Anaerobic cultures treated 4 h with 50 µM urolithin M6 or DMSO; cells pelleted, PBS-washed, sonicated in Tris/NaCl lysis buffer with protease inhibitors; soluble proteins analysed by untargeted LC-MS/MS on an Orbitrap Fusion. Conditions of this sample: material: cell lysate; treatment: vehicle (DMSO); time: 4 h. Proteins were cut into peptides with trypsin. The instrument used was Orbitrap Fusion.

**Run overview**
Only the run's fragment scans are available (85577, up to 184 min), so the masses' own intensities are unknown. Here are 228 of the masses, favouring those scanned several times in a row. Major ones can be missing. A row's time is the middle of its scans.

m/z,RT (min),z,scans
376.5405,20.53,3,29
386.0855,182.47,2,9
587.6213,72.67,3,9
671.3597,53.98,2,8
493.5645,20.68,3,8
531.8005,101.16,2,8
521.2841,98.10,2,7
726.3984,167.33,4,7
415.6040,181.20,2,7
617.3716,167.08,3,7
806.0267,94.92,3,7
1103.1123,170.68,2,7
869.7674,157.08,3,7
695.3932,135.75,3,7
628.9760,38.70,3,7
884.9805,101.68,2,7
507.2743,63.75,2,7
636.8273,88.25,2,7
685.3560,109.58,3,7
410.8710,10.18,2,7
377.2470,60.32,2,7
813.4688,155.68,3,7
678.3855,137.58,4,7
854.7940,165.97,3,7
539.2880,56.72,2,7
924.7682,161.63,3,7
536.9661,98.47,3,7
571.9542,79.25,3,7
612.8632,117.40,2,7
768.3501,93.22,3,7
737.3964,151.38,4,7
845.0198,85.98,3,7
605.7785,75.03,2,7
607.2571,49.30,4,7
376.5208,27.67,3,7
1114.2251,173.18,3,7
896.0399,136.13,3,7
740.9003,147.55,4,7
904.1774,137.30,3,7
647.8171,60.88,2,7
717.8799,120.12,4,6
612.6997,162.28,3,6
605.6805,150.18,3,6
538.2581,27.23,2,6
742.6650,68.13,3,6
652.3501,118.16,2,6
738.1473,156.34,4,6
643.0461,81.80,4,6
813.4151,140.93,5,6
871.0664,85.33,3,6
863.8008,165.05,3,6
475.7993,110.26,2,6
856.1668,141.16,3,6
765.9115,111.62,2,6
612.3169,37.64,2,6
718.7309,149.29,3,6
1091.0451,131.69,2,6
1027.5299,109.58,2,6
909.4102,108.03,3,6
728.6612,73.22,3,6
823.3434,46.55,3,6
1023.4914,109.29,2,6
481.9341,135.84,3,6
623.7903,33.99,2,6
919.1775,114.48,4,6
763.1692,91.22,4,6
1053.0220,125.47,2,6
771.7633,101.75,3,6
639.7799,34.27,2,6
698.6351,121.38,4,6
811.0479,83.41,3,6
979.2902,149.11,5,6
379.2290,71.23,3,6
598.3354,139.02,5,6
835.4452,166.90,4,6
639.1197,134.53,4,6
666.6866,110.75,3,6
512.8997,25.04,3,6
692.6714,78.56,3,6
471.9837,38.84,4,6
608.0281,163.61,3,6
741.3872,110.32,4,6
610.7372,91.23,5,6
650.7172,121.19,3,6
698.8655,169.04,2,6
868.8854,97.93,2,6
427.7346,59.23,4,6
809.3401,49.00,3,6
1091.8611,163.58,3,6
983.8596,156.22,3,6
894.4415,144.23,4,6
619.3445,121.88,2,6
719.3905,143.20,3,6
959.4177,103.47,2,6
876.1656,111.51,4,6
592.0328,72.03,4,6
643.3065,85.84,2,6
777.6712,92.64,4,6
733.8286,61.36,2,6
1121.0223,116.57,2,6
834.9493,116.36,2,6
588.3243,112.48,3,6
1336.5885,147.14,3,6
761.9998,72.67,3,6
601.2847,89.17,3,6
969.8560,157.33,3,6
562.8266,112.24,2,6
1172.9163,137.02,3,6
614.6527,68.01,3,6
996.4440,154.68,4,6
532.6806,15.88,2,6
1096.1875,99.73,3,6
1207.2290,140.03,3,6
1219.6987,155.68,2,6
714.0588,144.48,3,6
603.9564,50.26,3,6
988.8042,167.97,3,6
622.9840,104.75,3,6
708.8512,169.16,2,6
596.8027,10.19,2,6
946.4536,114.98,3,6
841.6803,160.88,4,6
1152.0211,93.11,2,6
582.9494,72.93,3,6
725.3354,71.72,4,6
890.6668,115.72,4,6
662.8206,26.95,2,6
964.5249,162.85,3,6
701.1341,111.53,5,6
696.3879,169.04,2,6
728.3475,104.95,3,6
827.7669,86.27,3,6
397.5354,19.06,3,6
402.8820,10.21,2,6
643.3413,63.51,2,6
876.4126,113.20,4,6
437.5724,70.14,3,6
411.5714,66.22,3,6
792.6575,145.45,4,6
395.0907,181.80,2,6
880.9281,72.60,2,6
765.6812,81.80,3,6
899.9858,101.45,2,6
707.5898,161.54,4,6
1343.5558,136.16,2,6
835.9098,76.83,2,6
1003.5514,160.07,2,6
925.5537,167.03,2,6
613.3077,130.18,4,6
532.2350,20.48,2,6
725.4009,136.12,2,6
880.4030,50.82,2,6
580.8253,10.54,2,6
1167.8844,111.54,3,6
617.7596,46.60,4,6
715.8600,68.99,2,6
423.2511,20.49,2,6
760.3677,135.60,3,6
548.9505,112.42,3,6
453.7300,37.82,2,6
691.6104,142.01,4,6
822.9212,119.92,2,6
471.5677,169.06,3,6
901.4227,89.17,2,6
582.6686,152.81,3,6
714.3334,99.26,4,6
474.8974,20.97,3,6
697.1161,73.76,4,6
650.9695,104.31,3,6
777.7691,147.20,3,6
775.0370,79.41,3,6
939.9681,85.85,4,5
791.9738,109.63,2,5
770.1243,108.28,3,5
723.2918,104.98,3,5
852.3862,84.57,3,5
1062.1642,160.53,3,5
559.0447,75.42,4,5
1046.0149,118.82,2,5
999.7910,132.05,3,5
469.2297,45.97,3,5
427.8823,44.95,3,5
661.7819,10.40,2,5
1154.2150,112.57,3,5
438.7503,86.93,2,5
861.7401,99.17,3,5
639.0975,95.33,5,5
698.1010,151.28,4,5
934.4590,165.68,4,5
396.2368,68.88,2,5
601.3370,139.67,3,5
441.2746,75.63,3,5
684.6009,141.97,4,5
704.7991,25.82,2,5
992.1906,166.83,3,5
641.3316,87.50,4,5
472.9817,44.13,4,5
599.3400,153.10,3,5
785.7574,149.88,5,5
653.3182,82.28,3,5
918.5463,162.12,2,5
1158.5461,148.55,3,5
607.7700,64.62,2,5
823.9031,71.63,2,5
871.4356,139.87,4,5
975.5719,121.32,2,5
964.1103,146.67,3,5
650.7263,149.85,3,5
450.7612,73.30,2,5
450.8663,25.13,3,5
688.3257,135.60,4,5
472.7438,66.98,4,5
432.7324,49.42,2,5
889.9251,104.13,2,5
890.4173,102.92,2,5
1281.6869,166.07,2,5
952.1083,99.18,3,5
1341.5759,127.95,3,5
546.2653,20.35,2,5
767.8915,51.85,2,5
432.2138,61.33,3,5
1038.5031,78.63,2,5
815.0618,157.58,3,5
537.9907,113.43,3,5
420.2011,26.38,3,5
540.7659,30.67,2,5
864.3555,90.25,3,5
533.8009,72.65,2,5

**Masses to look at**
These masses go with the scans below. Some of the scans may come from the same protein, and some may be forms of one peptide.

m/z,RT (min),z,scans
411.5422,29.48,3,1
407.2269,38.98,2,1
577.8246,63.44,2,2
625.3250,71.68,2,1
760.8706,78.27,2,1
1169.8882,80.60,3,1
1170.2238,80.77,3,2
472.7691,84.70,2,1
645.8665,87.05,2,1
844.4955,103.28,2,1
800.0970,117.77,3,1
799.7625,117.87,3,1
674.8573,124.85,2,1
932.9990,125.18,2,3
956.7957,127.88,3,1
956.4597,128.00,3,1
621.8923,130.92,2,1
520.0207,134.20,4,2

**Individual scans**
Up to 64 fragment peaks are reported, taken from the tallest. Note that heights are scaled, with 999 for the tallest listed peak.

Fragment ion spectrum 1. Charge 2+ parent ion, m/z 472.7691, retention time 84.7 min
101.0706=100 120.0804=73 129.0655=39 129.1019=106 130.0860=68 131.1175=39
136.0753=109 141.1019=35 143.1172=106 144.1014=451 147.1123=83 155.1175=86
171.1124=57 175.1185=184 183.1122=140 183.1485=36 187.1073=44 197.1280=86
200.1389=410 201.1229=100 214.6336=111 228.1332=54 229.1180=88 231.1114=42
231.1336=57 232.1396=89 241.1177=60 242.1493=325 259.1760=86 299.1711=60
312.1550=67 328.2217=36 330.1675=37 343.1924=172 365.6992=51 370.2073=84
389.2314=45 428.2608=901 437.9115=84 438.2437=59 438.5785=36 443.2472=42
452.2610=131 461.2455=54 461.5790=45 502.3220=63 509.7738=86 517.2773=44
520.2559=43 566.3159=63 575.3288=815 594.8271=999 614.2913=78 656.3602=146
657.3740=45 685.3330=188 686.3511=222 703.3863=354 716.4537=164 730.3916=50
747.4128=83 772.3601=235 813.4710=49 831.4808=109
Peptide: no reliable match

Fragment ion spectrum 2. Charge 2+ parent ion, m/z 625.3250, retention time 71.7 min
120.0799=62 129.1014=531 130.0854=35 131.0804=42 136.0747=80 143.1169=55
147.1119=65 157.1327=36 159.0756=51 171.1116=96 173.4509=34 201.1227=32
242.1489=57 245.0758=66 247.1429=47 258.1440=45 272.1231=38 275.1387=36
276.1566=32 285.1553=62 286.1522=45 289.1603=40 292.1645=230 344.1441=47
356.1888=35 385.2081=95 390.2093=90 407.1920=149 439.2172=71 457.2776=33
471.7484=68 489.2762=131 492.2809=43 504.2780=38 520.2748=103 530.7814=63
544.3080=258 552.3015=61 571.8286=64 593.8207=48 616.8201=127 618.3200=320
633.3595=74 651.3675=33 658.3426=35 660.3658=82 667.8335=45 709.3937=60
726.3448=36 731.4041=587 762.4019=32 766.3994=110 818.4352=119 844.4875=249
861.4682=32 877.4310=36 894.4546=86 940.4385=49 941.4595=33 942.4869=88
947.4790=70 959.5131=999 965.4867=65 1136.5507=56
Peptide: LGNAQDVLYEK
Posterior probability: 99%
Protein: DUF3696 domain-containing protein (CLOSTASPAR_00632, C0CUU3, [Clostridium] asparagiforme)
Identified fragments: 129.1014 (y1-18); 130.0854 (y1-17); 136.0747 (imm Y); 143.1169 (a2); 147.1119 (y1); 171.1116 (b2); 258.1440 (y2-18); 276.1566 (y2); 285.1553 (b3); 356.1888 (b4); 439.2172 (y3); 552.3015 (y4); 633.3595 (y5-18); 651.3675 (y5); 766.3994 (y6); 877.4310 (y7-17); 894.4546 (y7); 947.4790 (y8-18); 965.4867 (y8); 1136.5507 (y10)
Likely also present: YKDILEVTGGR, 2+, precursor 625.84. Ions: 289.1603 (y3); 292.1645 (b2); 390.2093 (y4); 407.1920 (b3); 489.2762 (y5); 520.2748 (b4); 618.3200 (y6); 731.4041 (y7); 762.4019 (b6); 844.4875 (y8); 861.4682 (b7); 959.5131 (y9)

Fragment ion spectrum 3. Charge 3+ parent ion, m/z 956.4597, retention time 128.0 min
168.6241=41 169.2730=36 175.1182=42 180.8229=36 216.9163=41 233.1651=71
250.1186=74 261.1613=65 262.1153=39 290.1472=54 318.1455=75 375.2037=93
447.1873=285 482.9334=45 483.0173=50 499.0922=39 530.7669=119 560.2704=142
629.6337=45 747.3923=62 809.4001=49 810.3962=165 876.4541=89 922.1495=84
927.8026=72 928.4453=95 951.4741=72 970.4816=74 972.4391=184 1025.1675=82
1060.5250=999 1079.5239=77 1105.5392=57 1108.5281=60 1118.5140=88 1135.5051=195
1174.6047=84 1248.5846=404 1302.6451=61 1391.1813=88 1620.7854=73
Peptide: DIHTDLNYYLPGYEIPSESATEAIR
Posterior probability: 90%
Protein: D-cysteine desulfhydrase family pyridoxal phosphate-dependent enzyme (ABID13_000676, A0A3E2VJY1, Enterocloster citroniae)
Identified fragments: 175.1182 (y1); 318.1455 (int. PGY); 447.1873 (int. PGYE); 530.7669 (y10(2+)); 560.2704 (int. PGYEI); 747.3923 (y7); 810.3962 (y15(2+)); 972.4391 (b8); 1060.5250 (y10); 1135.5051 (b9); 1248.5846 (b10); 1302.6451 (y12)

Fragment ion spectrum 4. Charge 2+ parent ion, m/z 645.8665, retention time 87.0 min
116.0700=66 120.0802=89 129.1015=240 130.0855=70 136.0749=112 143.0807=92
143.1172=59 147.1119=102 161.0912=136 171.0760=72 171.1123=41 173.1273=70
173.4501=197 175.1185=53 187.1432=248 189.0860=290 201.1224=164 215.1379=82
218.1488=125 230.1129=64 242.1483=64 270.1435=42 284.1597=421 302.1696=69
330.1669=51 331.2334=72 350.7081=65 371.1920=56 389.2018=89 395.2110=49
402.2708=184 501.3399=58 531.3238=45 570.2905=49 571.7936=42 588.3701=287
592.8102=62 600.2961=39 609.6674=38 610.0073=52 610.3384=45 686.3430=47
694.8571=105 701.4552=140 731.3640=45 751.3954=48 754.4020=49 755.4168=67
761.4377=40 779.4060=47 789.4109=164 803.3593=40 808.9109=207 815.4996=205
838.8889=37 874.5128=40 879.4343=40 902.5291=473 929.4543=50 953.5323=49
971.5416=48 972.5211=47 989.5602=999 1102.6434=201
Peptide: STISSNLSVALAK
Posterior probability: 99%
Protein: nitrogenase (WMQ36_14450, A0ABV1D6Z2, Enterocloster hominis)
Identified fragments: 129.1015 (y1-18); 130.0855 (y1-17); 143.1172 (int. VA-28); 147.1119 (y1); 161.0912 (a2); 171.0760 (b2-18); 171.1123 (int. VA); 187.1432 (int. TI-28); 189.0860 (b2); 201.1224 (y2-17); 215.1379 (int. TI); 218.1488 (y2); 284.1597 (b3-18); 302.1696 (b3); 331.2334 (y3); 371.1920 (b4-18); 389.2018 (b4); 402.2708 (y4); 501.3399 (y5); 588.3701 (y6); 701.4552 (y7); 815.4996 (y8); 902.5291 (y9); 971.5416 (y10-18); 989.5602 (y10); 1102.6434 (y11)

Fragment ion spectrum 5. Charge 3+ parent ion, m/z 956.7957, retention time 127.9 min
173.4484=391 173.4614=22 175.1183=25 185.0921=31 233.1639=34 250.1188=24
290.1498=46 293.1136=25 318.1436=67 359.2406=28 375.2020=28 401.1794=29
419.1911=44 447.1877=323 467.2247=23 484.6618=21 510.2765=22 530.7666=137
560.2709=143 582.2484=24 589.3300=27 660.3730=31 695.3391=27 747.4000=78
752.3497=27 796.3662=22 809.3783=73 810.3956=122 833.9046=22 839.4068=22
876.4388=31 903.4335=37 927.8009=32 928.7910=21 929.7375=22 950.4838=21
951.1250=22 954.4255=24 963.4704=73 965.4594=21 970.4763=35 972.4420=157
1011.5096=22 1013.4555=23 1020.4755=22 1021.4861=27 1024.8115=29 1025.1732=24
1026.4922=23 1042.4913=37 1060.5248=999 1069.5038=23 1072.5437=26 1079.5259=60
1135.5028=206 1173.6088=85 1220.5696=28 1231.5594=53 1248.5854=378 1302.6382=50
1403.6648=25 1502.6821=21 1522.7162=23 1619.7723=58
Peptide: DIHTDLNYYLPGYEIPSESATEAIR with an M+1 precursor
Posterior probability: 99%
Protein: D-cysteine desulfhydrase family pyridoxal phosphate-dependent enzyme (ABID13_000676, A0A3E2VJY1, Enterocloster citroniae)
Identified fragments: 175.1183 (y1); 185.0921 (int. PS); 293.1136 (int. YE); 318.1436 (int. PGY); 359.2406 (y3); 447.1877 (int. PGYE); 467.2247 (b4); 530.7666 (y10(2+)); 560.2709 (int. PGYEI); 582.2484 (b5); 589.3300 (y5); 660.3730 (y6); 695.3391 (b6); 747.4000 (y7); 809.3783 (b7); 810.3956 (y15(2+)); 876.4388 (y8); 954.4255 (b8-18); 963.4704 (y9); 972.4420 (b8); 1021.4861 (y18-17(2+)); 1060.5248 (y10); 1135.5028 (b9); 1173.6088 (y11); 1231.5594 (b10-17); 1248.5854 (b10); 1302.6382 (y12); 1619.7723 (y15)

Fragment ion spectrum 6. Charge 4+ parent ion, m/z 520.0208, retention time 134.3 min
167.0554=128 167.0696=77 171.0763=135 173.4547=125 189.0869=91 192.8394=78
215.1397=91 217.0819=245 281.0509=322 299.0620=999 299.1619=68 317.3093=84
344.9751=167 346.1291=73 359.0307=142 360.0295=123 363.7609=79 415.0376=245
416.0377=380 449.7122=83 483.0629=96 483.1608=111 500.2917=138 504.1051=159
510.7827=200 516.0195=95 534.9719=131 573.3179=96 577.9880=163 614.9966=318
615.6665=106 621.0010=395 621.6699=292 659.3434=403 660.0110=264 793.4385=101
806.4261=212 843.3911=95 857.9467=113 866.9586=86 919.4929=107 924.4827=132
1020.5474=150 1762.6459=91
Peptide: unidentified

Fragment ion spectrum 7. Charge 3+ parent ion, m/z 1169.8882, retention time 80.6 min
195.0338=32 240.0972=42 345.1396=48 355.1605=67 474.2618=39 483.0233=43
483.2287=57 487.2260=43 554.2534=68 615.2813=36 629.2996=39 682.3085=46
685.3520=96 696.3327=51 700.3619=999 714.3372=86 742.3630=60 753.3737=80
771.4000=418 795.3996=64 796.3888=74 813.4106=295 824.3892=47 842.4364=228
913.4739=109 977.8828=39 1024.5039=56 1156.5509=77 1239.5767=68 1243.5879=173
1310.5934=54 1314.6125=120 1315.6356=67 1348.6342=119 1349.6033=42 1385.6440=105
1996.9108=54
Peptide: AVVSEQAGAPEQAAGQAAASEQAAASDQAAAPEQQAK
Posterior probability: 90%
Protein: Ribonuclease J (WMQ36_02705, A0ABV1D0F7, Enterocloster hominis)
Identified fragments: 345.1396 (int. SEQ); 355.1605 (int. PEQ); 474.2618 (y4); 554.2534 (int. PEQQA); 685.3520 (b7); 700.3619 (y6); 742.3630 (b8); 771.4000 (y7); 795.3996 (b9-18); 796.3888 (b9-17); 813.4106 (b9); 842.4364 (y8); 913.4739 (y9); 1024.5039 (y10-17); 1156.5509 (y11); 1243.5879 (y12); 1314.6125 (y13); 1348.6342 (b15-18); 1385.6440 (y14); 1996.9108 (y21-17)

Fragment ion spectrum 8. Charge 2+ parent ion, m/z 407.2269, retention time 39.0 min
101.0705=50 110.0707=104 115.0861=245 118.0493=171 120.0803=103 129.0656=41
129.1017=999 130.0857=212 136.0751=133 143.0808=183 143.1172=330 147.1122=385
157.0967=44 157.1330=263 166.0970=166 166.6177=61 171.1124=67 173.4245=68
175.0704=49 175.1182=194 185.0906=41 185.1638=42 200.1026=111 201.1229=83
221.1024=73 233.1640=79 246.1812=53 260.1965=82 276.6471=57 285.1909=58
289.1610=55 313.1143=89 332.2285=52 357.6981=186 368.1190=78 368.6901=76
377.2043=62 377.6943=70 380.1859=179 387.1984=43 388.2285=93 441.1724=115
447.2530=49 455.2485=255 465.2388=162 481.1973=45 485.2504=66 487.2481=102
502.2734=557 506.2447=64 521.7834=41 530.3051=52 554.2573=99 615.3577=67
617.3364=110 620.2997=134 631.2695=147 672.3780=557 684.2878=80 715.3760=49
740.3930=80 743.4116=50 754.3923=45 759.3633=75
Peptide: no confident match

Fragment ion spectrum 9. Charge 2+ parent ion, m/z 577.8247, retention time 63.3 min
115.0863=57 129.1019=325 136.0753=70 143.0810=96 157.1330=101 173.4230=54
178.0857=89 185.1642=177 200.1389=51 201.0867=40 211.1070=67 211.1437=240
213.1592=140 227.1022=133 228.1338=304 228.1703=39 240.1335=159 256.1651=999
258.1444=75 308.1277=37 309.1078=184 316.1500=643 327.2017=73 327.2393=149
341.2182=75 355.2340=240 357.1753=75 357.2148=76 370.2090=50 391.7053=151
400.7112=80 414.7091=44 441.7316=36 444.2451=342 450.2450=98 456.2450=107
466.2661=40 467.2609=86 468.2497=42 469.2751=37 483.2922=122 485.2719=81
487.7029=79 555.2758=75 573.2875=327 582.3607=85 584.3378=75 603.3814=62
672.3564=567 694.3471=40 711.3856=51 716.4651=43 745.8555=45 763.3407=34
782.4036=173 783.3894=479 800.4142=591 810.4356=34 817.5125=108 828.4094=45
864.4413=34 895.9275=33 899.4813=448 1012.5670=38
Peptide: AAIVQVEKPEA
Posterior probability: 99%
Protein: Preprotein translocase, YajC subunit (yajC, C0CVK0, [Clostridium] asparagiforme)
Identified fragments: 115.0863 (a2); 143.0810 (b2); 185.1642 (int. IV-28); 200.1389 (int. VQ-28); 201.0867 (y2-18); 213.1592 (int. IV); 227.1022 (int. PE); 228.1338 (int. VQ); 228.1703 (a3); 240.1335 (int. EK-18); 256.1651 (b3); 258.1444 (int. EK); 316.1500 (y3); 327.2017 (int. VQV); 327.2393 (a4); 341.2182 (int. IVQ); 355.2340 (b4); 357.1753 (int. QVE); 357.2148 (int. VEK); 391.7053 (y7-18(2+)); 400.7112 (y7(2+)); 441.7316 (y8-17(2+)); 444.2451 (y4); 450.2450 (y8(2+)); 456.2450 (int. VQVE); 466.2661 (b5-17); 483.2922 (b5); 485.2719 (int. QVEK); 555.2758 (y5-18); 573.2875 (y5); 582.3607 (b6); 672.3564 (y6); 782.4036 (y7-18); 783.3894 (y7-17); 800.4142 (y7); 899.4813 (y8); 1012.5670 (y9)

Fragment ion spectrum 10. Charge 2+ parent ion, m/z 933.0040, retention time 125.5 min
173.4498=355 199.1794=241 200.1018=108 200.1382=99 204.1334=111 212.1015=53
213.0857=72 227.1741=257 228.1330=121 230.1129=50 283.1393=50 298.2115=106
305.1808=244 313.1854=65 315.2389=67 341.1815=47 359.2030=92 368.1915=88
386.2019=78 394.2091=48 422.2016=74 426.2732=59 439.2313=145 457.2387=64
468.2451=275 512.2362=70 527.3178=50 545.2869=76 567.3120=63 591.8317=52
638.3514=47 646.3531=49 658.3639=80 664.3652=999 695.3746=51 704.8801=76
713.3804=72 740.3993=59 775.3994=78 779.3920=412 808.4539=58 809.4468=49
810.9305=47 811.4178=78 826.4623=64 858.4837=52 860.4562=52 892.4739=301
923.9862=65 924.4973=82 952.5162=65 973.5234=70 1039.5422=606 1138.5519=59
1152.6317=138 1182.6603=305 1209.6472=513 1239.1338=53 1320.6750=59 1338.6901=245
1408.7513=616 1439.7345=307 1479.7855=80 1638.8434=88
Peptide: LLAQTEGLFIDPVYTGK
Posterior probability: 99%
Protein: D-cysteine desulfhydrase family pyridoxal phosphate-dependent enzyme (ABID13_000676, A0A3E2VJY1, Enterocloster citroniae)
Identified fragments: 199.1794 (a2); 200.1018 (int. AQ); 204.1334 (y2); 212.1015 (int. QT-18); 213.0857 (int. DP); 227.1741 (b2); 230.1129 (int. QT); 298.2115 (b3); 305.1808 (y3); 313.1854 (int. LAQ); 426.2732 (b4); 468.2451 (y4); 527.3178 (b5); 567.3120 (y5); 638.3514 (b6-18); 646.3531 (y6-18); 664.3652 (y6); 695.3746 (b7-18); 713.3804 (b7); 775.3994 (y14-18(2+)); 779.3920 (y7); 808.4539 (b8-18); 826.4623 (b8); 892.4739 (y8); 924.4973 (precursor-17(2+)); 973.5234 (b9); 1039.5422 (y9); 1152.6317 (y10); 1209.6472 (y11); 1320.6750 (y12-18); 1338.6901 (y12); 1439.7345 (y13); 1638.8434 (y15)
Likely also present: NLGTAPEPNLTVLWSPR, 2+, precursor 933.00. Ions: 228.1330 (b2); 359.2030 (y3); 386.2019 (b4); 457.2387 (b5); 658.3639 (y5); 858.4837 (y7); 1182.6603 (y10); 1408.7513 (y12); 1479.7855 (y13)

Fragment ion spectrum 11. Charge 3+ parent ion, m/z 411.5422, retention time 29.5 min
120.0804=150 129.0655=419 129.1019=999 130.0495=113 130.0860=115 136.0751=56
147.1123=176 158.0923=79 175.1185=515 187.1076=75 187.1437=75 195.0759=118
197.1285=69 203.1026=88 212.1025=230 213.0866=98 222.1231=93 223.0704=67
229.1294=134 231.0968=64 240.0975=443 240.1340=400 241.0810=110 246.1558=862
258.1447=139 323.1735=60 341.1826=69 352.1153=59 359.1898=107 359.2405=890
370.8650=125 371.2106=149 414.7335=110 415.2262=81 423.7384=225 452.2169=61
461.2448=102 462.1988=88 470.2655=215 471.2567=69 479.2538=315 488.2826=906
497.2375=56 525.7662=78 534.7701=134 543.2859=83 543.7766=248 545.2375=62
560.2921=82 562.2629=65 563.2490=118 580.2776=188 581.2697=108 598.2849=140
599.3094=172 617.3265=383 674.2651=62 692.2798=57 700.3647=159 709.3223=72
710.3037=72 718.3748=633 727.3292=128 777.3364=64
Peptide: EQEKTEELAR
Posterior probability: 99%
Protein: nitrogenase (WMQ36_14450, A0ABV1D6Z2, Enterocloster hominis)
Identified fragments: 158.0923 (y1-17); 175.1185 (y1); 203.1026 (int. TE-28); 213.0866 (int. TE-18); 229.1294 (y2-17); 231.0968 (int. TE); 240.0975 (b2-18); 240.1340 (int. EK-18); 241.0810 (b2-17); 246.1558 (y2); 258.1447 (int. EK); 341.1826 (int. EKT-18); 359.1898 (int. EKT); 359.2405 (y3); 414.7335 (y7-18(2+)); 415.2262 (y7-17(2+)); 423.7384 (y7(2+)); 471.2567 (y4-17); 479.2538 (y8-18(2+)); 488.2826 (y4); 497.2375 (b4-18); 543.2859 (y9-18(2+)); 543.7766 (y9-17(2+)); 598.2849 (b5-18); 599.3094 (y5-18); 617.3265 (y5); 700.3647 (y6-18); 718.3748 (y6); 727.3292 (b6-18)

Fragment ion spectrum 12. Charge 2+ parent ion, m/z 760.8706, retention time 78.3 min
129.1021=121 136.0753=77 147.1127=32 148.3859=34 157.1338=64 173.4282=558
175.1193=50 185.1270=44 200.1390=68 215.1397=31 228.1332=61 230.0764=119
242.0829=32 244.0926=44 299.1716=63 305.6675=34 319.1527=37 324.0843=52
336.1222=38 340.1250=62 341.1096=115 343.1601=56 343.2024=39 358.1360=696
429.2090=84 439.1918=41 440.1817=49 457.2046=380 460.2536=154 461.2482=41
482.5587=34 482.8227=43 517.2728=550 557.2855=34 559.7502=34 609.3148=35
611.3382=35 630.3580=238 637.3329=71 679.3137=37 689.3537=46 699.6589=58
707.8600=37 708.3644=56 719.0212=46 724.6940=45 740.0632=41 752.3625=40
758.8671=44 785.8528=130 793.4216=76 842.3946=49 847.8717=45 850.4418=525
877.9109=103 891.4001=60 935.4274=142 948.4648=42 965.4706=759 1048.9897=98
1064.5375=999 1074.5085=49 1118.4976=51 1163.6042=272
Peptide: NDQVVDGYLGPSTR
Posterior probability: 75%
Identified fragments: 136.0753 (imm Y); 175.1193 (y1); 200.1390 (int. QV-28); 228.1332 (int. QV); 230.0764 (b2); 244.0926 (int. DQ); 336.1222 (int. DGY); 340.1250 (b3-18); 341.1096 (b3-17); 343.1601 (int. DQV); 358.1360 (b3); 429.2090 (a4); 439.1918 (b4-18); 440.1817 (b4-17); 457.2046 (b4); 460.2536 (y4); 517.2728 (y5); 630.3580 (y6); 637.3329 (y12-18(2+)); 752.3625 (precursor-17(2+)); 793.4216 (y7); 850.4418 (y8); 965.4706 (y9); 1064.5375 (y10); 1163.6042 (y11)

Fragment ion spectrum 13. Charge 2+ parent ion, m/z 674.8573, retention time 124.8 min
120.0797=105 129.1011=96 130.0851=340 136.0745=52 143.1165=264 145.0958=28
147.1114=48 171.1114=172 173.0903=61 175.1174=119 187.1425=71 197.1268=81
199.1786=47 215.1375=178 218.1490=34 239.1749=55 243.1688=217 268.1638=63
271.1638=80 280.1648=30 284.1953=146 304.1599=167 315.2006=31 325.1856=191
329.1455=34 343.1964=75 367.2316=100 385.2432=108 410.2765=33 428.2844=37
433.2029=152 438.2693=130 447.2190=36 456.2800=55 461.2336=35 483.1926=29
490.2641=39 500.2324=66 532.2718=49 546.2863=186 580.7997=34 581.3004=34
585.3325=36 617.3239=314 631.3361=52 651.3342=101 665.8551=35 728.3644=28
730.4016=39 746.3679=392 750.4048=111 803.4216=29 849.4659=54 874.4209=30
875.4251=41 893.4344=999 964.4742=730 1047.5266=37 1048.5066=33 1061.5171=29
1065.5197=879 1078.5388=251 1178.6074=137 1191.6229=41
Peptide: GIITAFEALEER
Posterior probability: 99%
Protein: nitrogenase (WMQ36_14450, A0ABV1D6Z2, Enterocloster hominis)
Identified fragments: 120.0797 (imm F); 143.1165 (a2); 145.0958 (int. TA-28); 171.1114 (b2); 173.0903 (int. TA); 175.1174 (y1); 187.1425 (int. IT-28); 197.1268 (int. IT-18); 215.1375 (int. IT); 284.1953 (b3); 304.1599 (y2); 367.2316 (b4-18); 385.2432 (b4); 428.2844 (a5); 433.2029 (y3); 438.2693 (b5-18); 447.2190 (y7(2+)); 456.2800 (b5); 546.2863 (y4); 580.7997 (y10-18(2+)); 581.3004 (y10-18(2+)+i); 585.3325 (b6-18); 617.3239 (y5); 665.8551 (precursor-18(2+)); 728.3644 (y6-18); 746.3679 (y6); 803.4216 (b8); 875.4251 (y7-18); 893.4344 (y7); 964.4742 (y8); 1065.5197 (y9); 1178.6074 (y10)

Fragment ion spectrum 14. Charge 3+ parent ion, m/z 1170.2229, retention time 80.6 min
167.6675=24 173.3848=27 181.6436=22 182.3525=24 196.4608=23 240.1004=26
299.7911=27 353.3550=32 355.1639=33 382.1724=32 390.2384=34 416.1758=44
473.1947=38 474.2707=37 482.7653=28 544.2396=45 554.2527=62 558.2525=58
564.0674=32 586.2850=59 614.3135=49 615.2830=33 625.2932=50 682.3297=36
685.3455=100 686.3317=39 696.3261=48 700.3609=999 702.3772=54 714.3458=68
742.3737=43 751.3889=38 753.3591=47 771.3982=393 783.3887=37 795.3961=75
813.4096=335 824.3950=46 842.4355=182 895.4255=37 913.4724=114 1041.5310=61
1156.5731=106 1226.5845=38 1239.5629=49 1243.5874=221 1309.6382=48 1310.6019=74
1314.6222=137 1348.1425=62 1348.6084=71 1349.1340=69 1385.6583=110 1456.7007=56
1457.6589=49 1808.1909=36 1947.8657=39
Peptide: AVVSEQAGAPEQAAGQAAASEQAAASDQAAAPEQQAK with an M+1 precursor
Posterior probability: 85%
Protein: Ribonuclease J (WMQ36_02705, A0ABV1D0F7, Enterocloster hominis)
Identified fragments: 416.1758 (int. SEQA); 474.2707 (y4); 554.2527 (int. PEQQA); 586.2850 (y5-17); 614.3135 (b6); 685.3455 (b7); 700.3609 (y6); 742.3737 (b8); 771.3982 (y7); 795.3961 (b9-18); 813.4096 (b9); 842.4355 (y8); 913.4724 (y9); 1041.5310 (y10); 1243.5874 (y12); 1309.6382 (b14); 1314.6222 (y13); 1385.6583 (y14); 1456.7007 (y15)

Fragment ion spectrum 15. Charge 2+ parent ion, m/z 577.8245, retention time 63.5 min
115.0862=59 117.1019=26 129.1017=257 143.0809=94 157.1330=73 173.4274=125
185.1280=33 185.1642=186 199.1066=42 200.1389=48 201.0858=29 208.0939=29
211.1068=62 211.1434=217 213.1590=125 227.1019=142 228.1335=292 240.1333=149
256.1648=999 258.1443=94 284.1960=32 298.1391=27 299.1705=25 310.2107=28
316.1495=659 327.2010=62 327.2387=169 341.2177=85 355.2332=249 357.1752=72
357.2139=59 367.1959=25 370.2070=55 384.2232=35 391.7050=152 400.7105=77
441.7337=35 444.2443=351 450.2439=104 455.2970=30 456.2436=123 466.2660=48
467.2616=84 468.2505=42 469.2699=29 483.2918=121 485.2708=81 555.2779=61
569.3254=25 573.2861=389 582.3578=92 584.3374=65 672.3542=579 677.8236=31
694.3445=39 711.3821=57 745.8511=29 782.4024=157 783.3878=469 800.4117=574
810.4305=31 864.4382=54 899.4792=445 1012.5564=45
Same precursor as scan 9 and at about the same time. The peaks in common include scan 9's y4, y5, y6, y7, y7(2+), y8, y8(2+) and y9.
Peptide: AAIVQVEKPEA
Posterior probability: 99%
Protein: Preprotein translocase, YajC subunit (yajC, C0CVK0, [Clostridium] asparagiforme)
Identified fragments: 115.0862 (a2); 143.0809 (b2); 157.1330 (int. AI-28); 185.1280 (int. AI); 185.1642 (int. IV-28); 199.1066 (int. PE-28); 200.1389 (int. VQ-28); 201.0858 (y2-18); 213.1590 (int. IV); 227.1019 (int. PE); 228.1335 (int. VQ); 240.1333 (int. EK-18); 256.1648 (b3); 258.1443 (int. EK); 284.1960 (int. AIV); 298.1391 (y3-18); 316.1495 (y3); 327.2010 (int. VQV); 327.2387 (a4); 341.2177 (int. IVQ); 355.2332 (b4); 357.1752 (int. QVE); 357.2139 (int. VEK); 391.7050 (y7-18(2+)); 400.7105 (y7(2+)); 441.7337 (y8-17(2+)); 444.2443 (y4); 450.2439 (y8(2+)); 455.2970 (a5); 456.2436 (int. VQVE); 466.2660 (b5-17); 483.2918 (b5); 485.2708 (int. QVEK); 555.2779 (y5-18); 573.2861 (y5); 582.3578 (b6); 672.3542 (y6); 782.4024 (y7-18); 783.3878 (y7-17); 800.4117 (y7); 899.4792 (y8); 1012.5564 (y9)

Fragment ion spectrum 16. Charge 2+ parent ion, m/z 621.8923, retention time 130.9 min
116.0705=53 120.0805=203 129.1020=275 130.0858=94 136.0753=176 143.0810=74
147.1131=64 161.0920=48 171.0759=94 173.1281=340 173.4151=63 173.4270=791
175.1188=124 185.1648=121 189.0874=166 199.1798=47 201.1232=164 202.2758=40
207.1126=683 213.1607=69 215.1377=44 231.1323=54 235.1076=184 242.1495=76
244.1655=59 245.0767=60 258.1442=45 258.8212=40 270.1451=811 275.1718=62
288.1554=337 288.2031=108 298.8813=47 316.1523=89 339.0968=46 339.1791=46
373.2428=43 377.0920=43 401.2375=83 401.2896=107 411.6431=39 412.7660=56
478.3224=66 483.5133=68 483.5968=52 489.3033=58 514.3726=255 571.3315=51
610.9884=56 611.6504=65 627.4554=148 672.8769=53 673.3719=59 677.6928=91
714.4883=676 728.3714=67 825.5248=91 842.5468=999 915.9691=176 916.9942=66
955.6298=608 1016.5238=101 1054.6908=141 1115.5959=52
Peptide: STVIQSILLLR
Posterior probability: 99%
Protein: DUF3696 domain-containing protein (CLOSTASPAR_00632, C0CUU3, [Clostridium] asparagiforme)
Identified fragments: 161.0920 (a2); 171.0759 (b2-18); 173.1281 (int. TV-28); 175.1188 (y1); 185.1648 (int. VI-28); 189.0874 (b2); 201.1232 (int. TV); 213.1607 (int. VI); 242.1495 (int. IQ); 270.1451 (b3-18); 288.1554 (b3); 288.2031 (y2); 373.2428 (a4); 401.2375 (b4); 401.2896 (y3); 478.3224 (y8(2+)); 514.3726 (y4); 627.4554 (y5); 714.4883 (y6); 825.5248 (y7-17); 842.5468 (y7); 955.6298 (y8); 1054.6908 (y9)

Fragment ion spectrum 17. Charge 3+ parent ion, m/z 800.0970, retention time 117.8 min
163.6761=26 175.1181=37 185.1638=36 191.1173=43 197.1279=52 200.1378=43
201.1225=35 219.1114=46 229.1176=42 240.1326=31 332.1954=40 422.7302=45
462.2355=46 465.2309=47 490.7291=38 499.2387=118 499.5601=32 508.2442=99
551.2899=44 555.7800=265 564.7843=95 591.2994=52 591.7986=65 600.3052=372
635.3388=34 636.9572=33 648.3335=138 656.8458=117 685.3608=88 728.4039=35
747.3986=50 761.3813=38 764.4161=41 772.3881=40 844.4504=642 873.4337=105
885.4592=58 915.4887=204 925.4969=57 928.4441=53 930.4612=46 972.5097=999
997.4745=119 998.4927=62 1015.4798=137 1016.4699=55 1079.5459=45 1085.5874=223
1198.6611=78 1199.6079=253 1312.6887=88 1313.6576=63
Peptide: RTQDLANESLALLGAPVSVEASR with an M+1 precursor
Posterior probability: 99%
Protein: D-cysteine desulfhydrase family pyridoxal phosphate-dependent enzyme (ABID13_000676, A0A3E2VJY1, Enterocloster citroniae)
Identified fragments: 175.1181 (y1); 197.1279 (int. PV); 201.1225 (int. SL); 229.1176 (int. DL); 422.7302 (y8(2+)); 462.2355 (y4); 499.2387 (b9-18(2+)); 508.2442 (b9(2+)); 555.7800 (b10-18(2+)); 564.7843 (b10(2+)); 591.2994 (b11-18(2+)); 591.7986 (b11-17(2+)); 600.3052 (b11(2+)); 648.3335 (y6); 656.8458 (b12(2+)); 685.3608 (b6); 747.3986 (y7); 844.4504 (y8); 915.4887 (y9); 928.4441 (b8); 972.5097 (y10); 997.4745 (b9-18); 1015.4798 (b9); 1085.5874 (y11); 1199.6079 (b11); 1312.6887 (b12)

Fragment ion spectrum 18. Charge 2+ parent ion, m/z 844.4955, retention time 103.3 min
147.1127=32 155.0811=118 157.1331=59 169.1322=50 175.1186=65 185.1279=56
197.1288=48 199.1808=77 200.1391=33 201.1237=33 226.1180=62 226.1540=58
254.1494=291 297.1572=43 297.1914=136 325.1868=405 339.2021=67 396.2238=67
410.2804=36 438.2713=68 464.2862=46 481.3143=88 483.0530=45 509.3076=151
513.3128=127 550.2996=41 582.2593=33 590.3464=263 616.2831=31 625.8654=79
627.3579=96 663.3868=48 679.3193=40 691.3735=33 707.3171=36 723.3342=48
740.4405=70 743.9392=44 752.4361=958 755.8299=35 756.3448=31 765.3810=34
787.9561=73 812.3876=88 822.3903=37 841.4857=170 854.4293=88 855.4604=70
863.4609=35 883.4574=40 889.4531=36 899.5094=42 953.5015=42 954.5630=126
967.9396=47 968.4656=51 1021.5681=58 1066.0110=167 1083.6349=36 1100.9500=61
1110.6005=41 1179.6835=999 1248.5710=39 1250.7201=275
Peptide: IAPGVAPQITLNPQLR
Posterior probability: 99%
Protein: DUF3696 domain-containing protein (CLOSTASPAR_00632, C0CUU3, [Clostridium] asparagiforme)
Identified fragments: 155.0811 (int. PG); 157.1331 (a2); 175.1186 (y1); 185.1279 (b2); 226.1180 (int. PQ); 254.1494 (int. PGV); 297.1572 (int. APQ); 325.1868 (int. LNP); 339.2021 (b4); 396.2238 (int. VAPQ); 438.2713 (b5); 481.3143 (a6); 509.3076 (b6); 513.3128 (y4); 550.2996 (int. PGVAPQ); 590.3464 (y10(2+)); 625.8654 (y11(2+)); 627.3579 (y5); 740.4405 (y6); 752.4361 (y14(2+)); 787.9561 (y15(2+)); 841.4857 (y7); 954.5630 (y8); 1179.6835 (y10); 1250.7201 (y11)

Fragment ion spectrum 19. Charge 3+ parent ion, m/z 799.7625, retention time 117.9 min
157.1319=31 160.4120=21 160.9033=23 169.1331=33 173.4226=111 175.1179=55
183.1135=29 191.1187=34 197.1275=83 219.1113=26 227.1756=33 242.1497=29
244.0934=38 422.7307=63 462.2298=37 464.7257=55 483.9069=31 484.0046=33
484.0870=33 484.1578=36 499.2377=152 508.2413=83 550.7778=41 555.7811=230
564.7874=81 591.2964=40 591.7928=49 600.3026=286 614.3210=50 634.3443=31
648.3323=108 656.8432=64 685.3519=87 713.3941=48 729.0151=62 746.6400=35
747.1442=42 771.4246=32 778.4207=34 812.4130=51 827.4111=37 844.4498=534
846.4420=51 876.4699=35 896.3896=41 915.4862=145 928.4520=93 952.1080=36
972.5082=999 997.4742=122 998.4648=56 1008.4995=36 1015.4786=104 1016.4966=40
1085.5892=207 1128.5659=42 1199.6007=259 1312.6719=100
Peptide: RTQDLANESLALLGAPVSVEASR
Posterior probability: 99%
Protein: D-cysteine desulfhydrase family pyridoxal phosphate-dependent enzyme (ABID13_000676, A0A3E2VJY1, Enterocloster citroniae)
Identified fragments: 169.1331 (int. PV-28); 175.1179 (y1); 197.1275 (int. PV); 227.1756 (int. LL); 242.1497 (int. LGA); 244.0934 (int. QD); 422.7307 (y8(2+)); 462.2298 (y4); 464.7257 (b8(2+)); 499.2377 (b9-18(2+)); 508.2413 (b9(2+)); 555.7811 (b10-18(2+)); 564.7874 (b10(2+)); 591.2964 (b11-18(2+)); 591.7928 (b11-17(2+)); 600.3026 (b11(2+)); 614.3210 (b5); 648.3323 (y6); 656.8432 (b12(2+)); 685.3519 (b6); 713.3941 (b13(2+)); 827.4111 (y8-17); 844.4498 (y8); 915.4862 (y9); 928.4520 (b8); 972.5082 (y10); 997.4742 (b9-18); 998.4648 (b9-17); 1015.4786 (b9); 1085.5892 (y11); 1128.5659 (b10); 1199.6007 (b11); 1312.6719 (b12)

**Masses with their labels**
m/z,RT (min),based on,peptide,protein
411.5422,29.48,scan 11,EQEKTEELAR,nitrogenase (A0ABV1D6Z2)
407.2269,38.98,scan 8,unknown,-
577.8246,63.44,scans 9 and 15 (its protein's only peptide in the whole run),AAIVQVEKPEA,yajC (rests on one peptide)
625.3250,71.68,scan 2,LGNAQDVLYEK,DUF3696 domain-containing protein (C0CUU3)
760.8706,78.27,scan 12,NDQVVDGYLGPSTR (uncertain),-
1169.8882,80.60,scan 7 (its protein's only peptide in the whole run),AVVSEQAGAPEQAAGQAAASEQAAASDQAAAPEQQAK,Ribonuclease J (A0ABV1D0F7) (rests on one peptide)
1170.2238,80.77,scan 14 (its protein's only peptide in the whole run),AVVSEQAGAPEQAAGQAAASEQAAASDQAAAPEQQAK with an M+1 precursor,Ribonuclease J (A0ABV1D0F7) (rests on one peptide)
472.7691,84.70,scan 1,unknown,-
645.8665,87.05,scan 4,STISSNLSVALAK,nitrogenase (A0ABV1D6Z2)
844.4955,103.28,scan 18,IAPGVAPQITLNPQLR,DUF3696 domain-containing protein (C0CUU3)
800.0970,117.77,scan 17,RTQDLANESLALLGAPVSVEASR with an M+1 precursor,D-cysteine desulfhydrase family pyridoxal phosphate-dependent enzyme (A0A3E2VJY1)
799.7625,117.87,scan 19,RTQDLANESLALLGAPVSVEASR,D-cysteine desulfhydrase family pyridoxal phosphate-dependent enzyme (A0A3E2VJY1)
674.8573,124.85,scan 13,GIITAFEALEER,nitrogenase (A0ABV1D6Z2)
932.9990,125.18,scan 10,LLAQTEGLFIDPVYTGK,D-cysteine desulfhydrase family pyridoxal phosphate-dependent enzyme (A0A3E2VJY1)
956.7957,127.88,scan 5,DIHTDLNYYLPGYEIPSESATEAIR with an M+1 precursor,D-cysteine desulfhydrase family pyridoxal phosphate-dependent enzyme (A0A3E2VJY1)
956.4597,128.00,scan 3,DIHTDLNYYLPGYEIPSESATEAIR,D-cysteine desulfhydrase family pyridoxal phosphate-dependent enzyme (A0A3E2VJY1)
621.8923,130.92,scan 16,STVIQSILLLR,DUF3696 domain-containing protein (C0CUU3)
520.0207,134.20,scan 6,unknown,-

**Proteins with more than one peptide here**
- Scans 2, 16 and 18: 3 peptides of DUF3696 domain-containing protein (CLOSTASPAR_00632, C0CUU3, [Clostridium] asparagiforme). These scans cover residues 35-45, 66-76 and 197-212 of its 363 residues.
- Scans 3, 5, 10, 17 and 19: 3 peptides of D-cysteine desulfhydrase family pyridoxal phosphate-dependent enzyme (ABID13_000676, A0A3E2VJY1, Enterocloster citroniae). These scans cover residues 248-312 of its 354 residues.
- Scans 4, 11 and 13: 3 peptides of nitrogenase (WMQ36_14450, A0ABV1D6Z2, Enterocloster hominis). These scans cover residues 15-27, 98-109 and 190-199 of its 263 residues.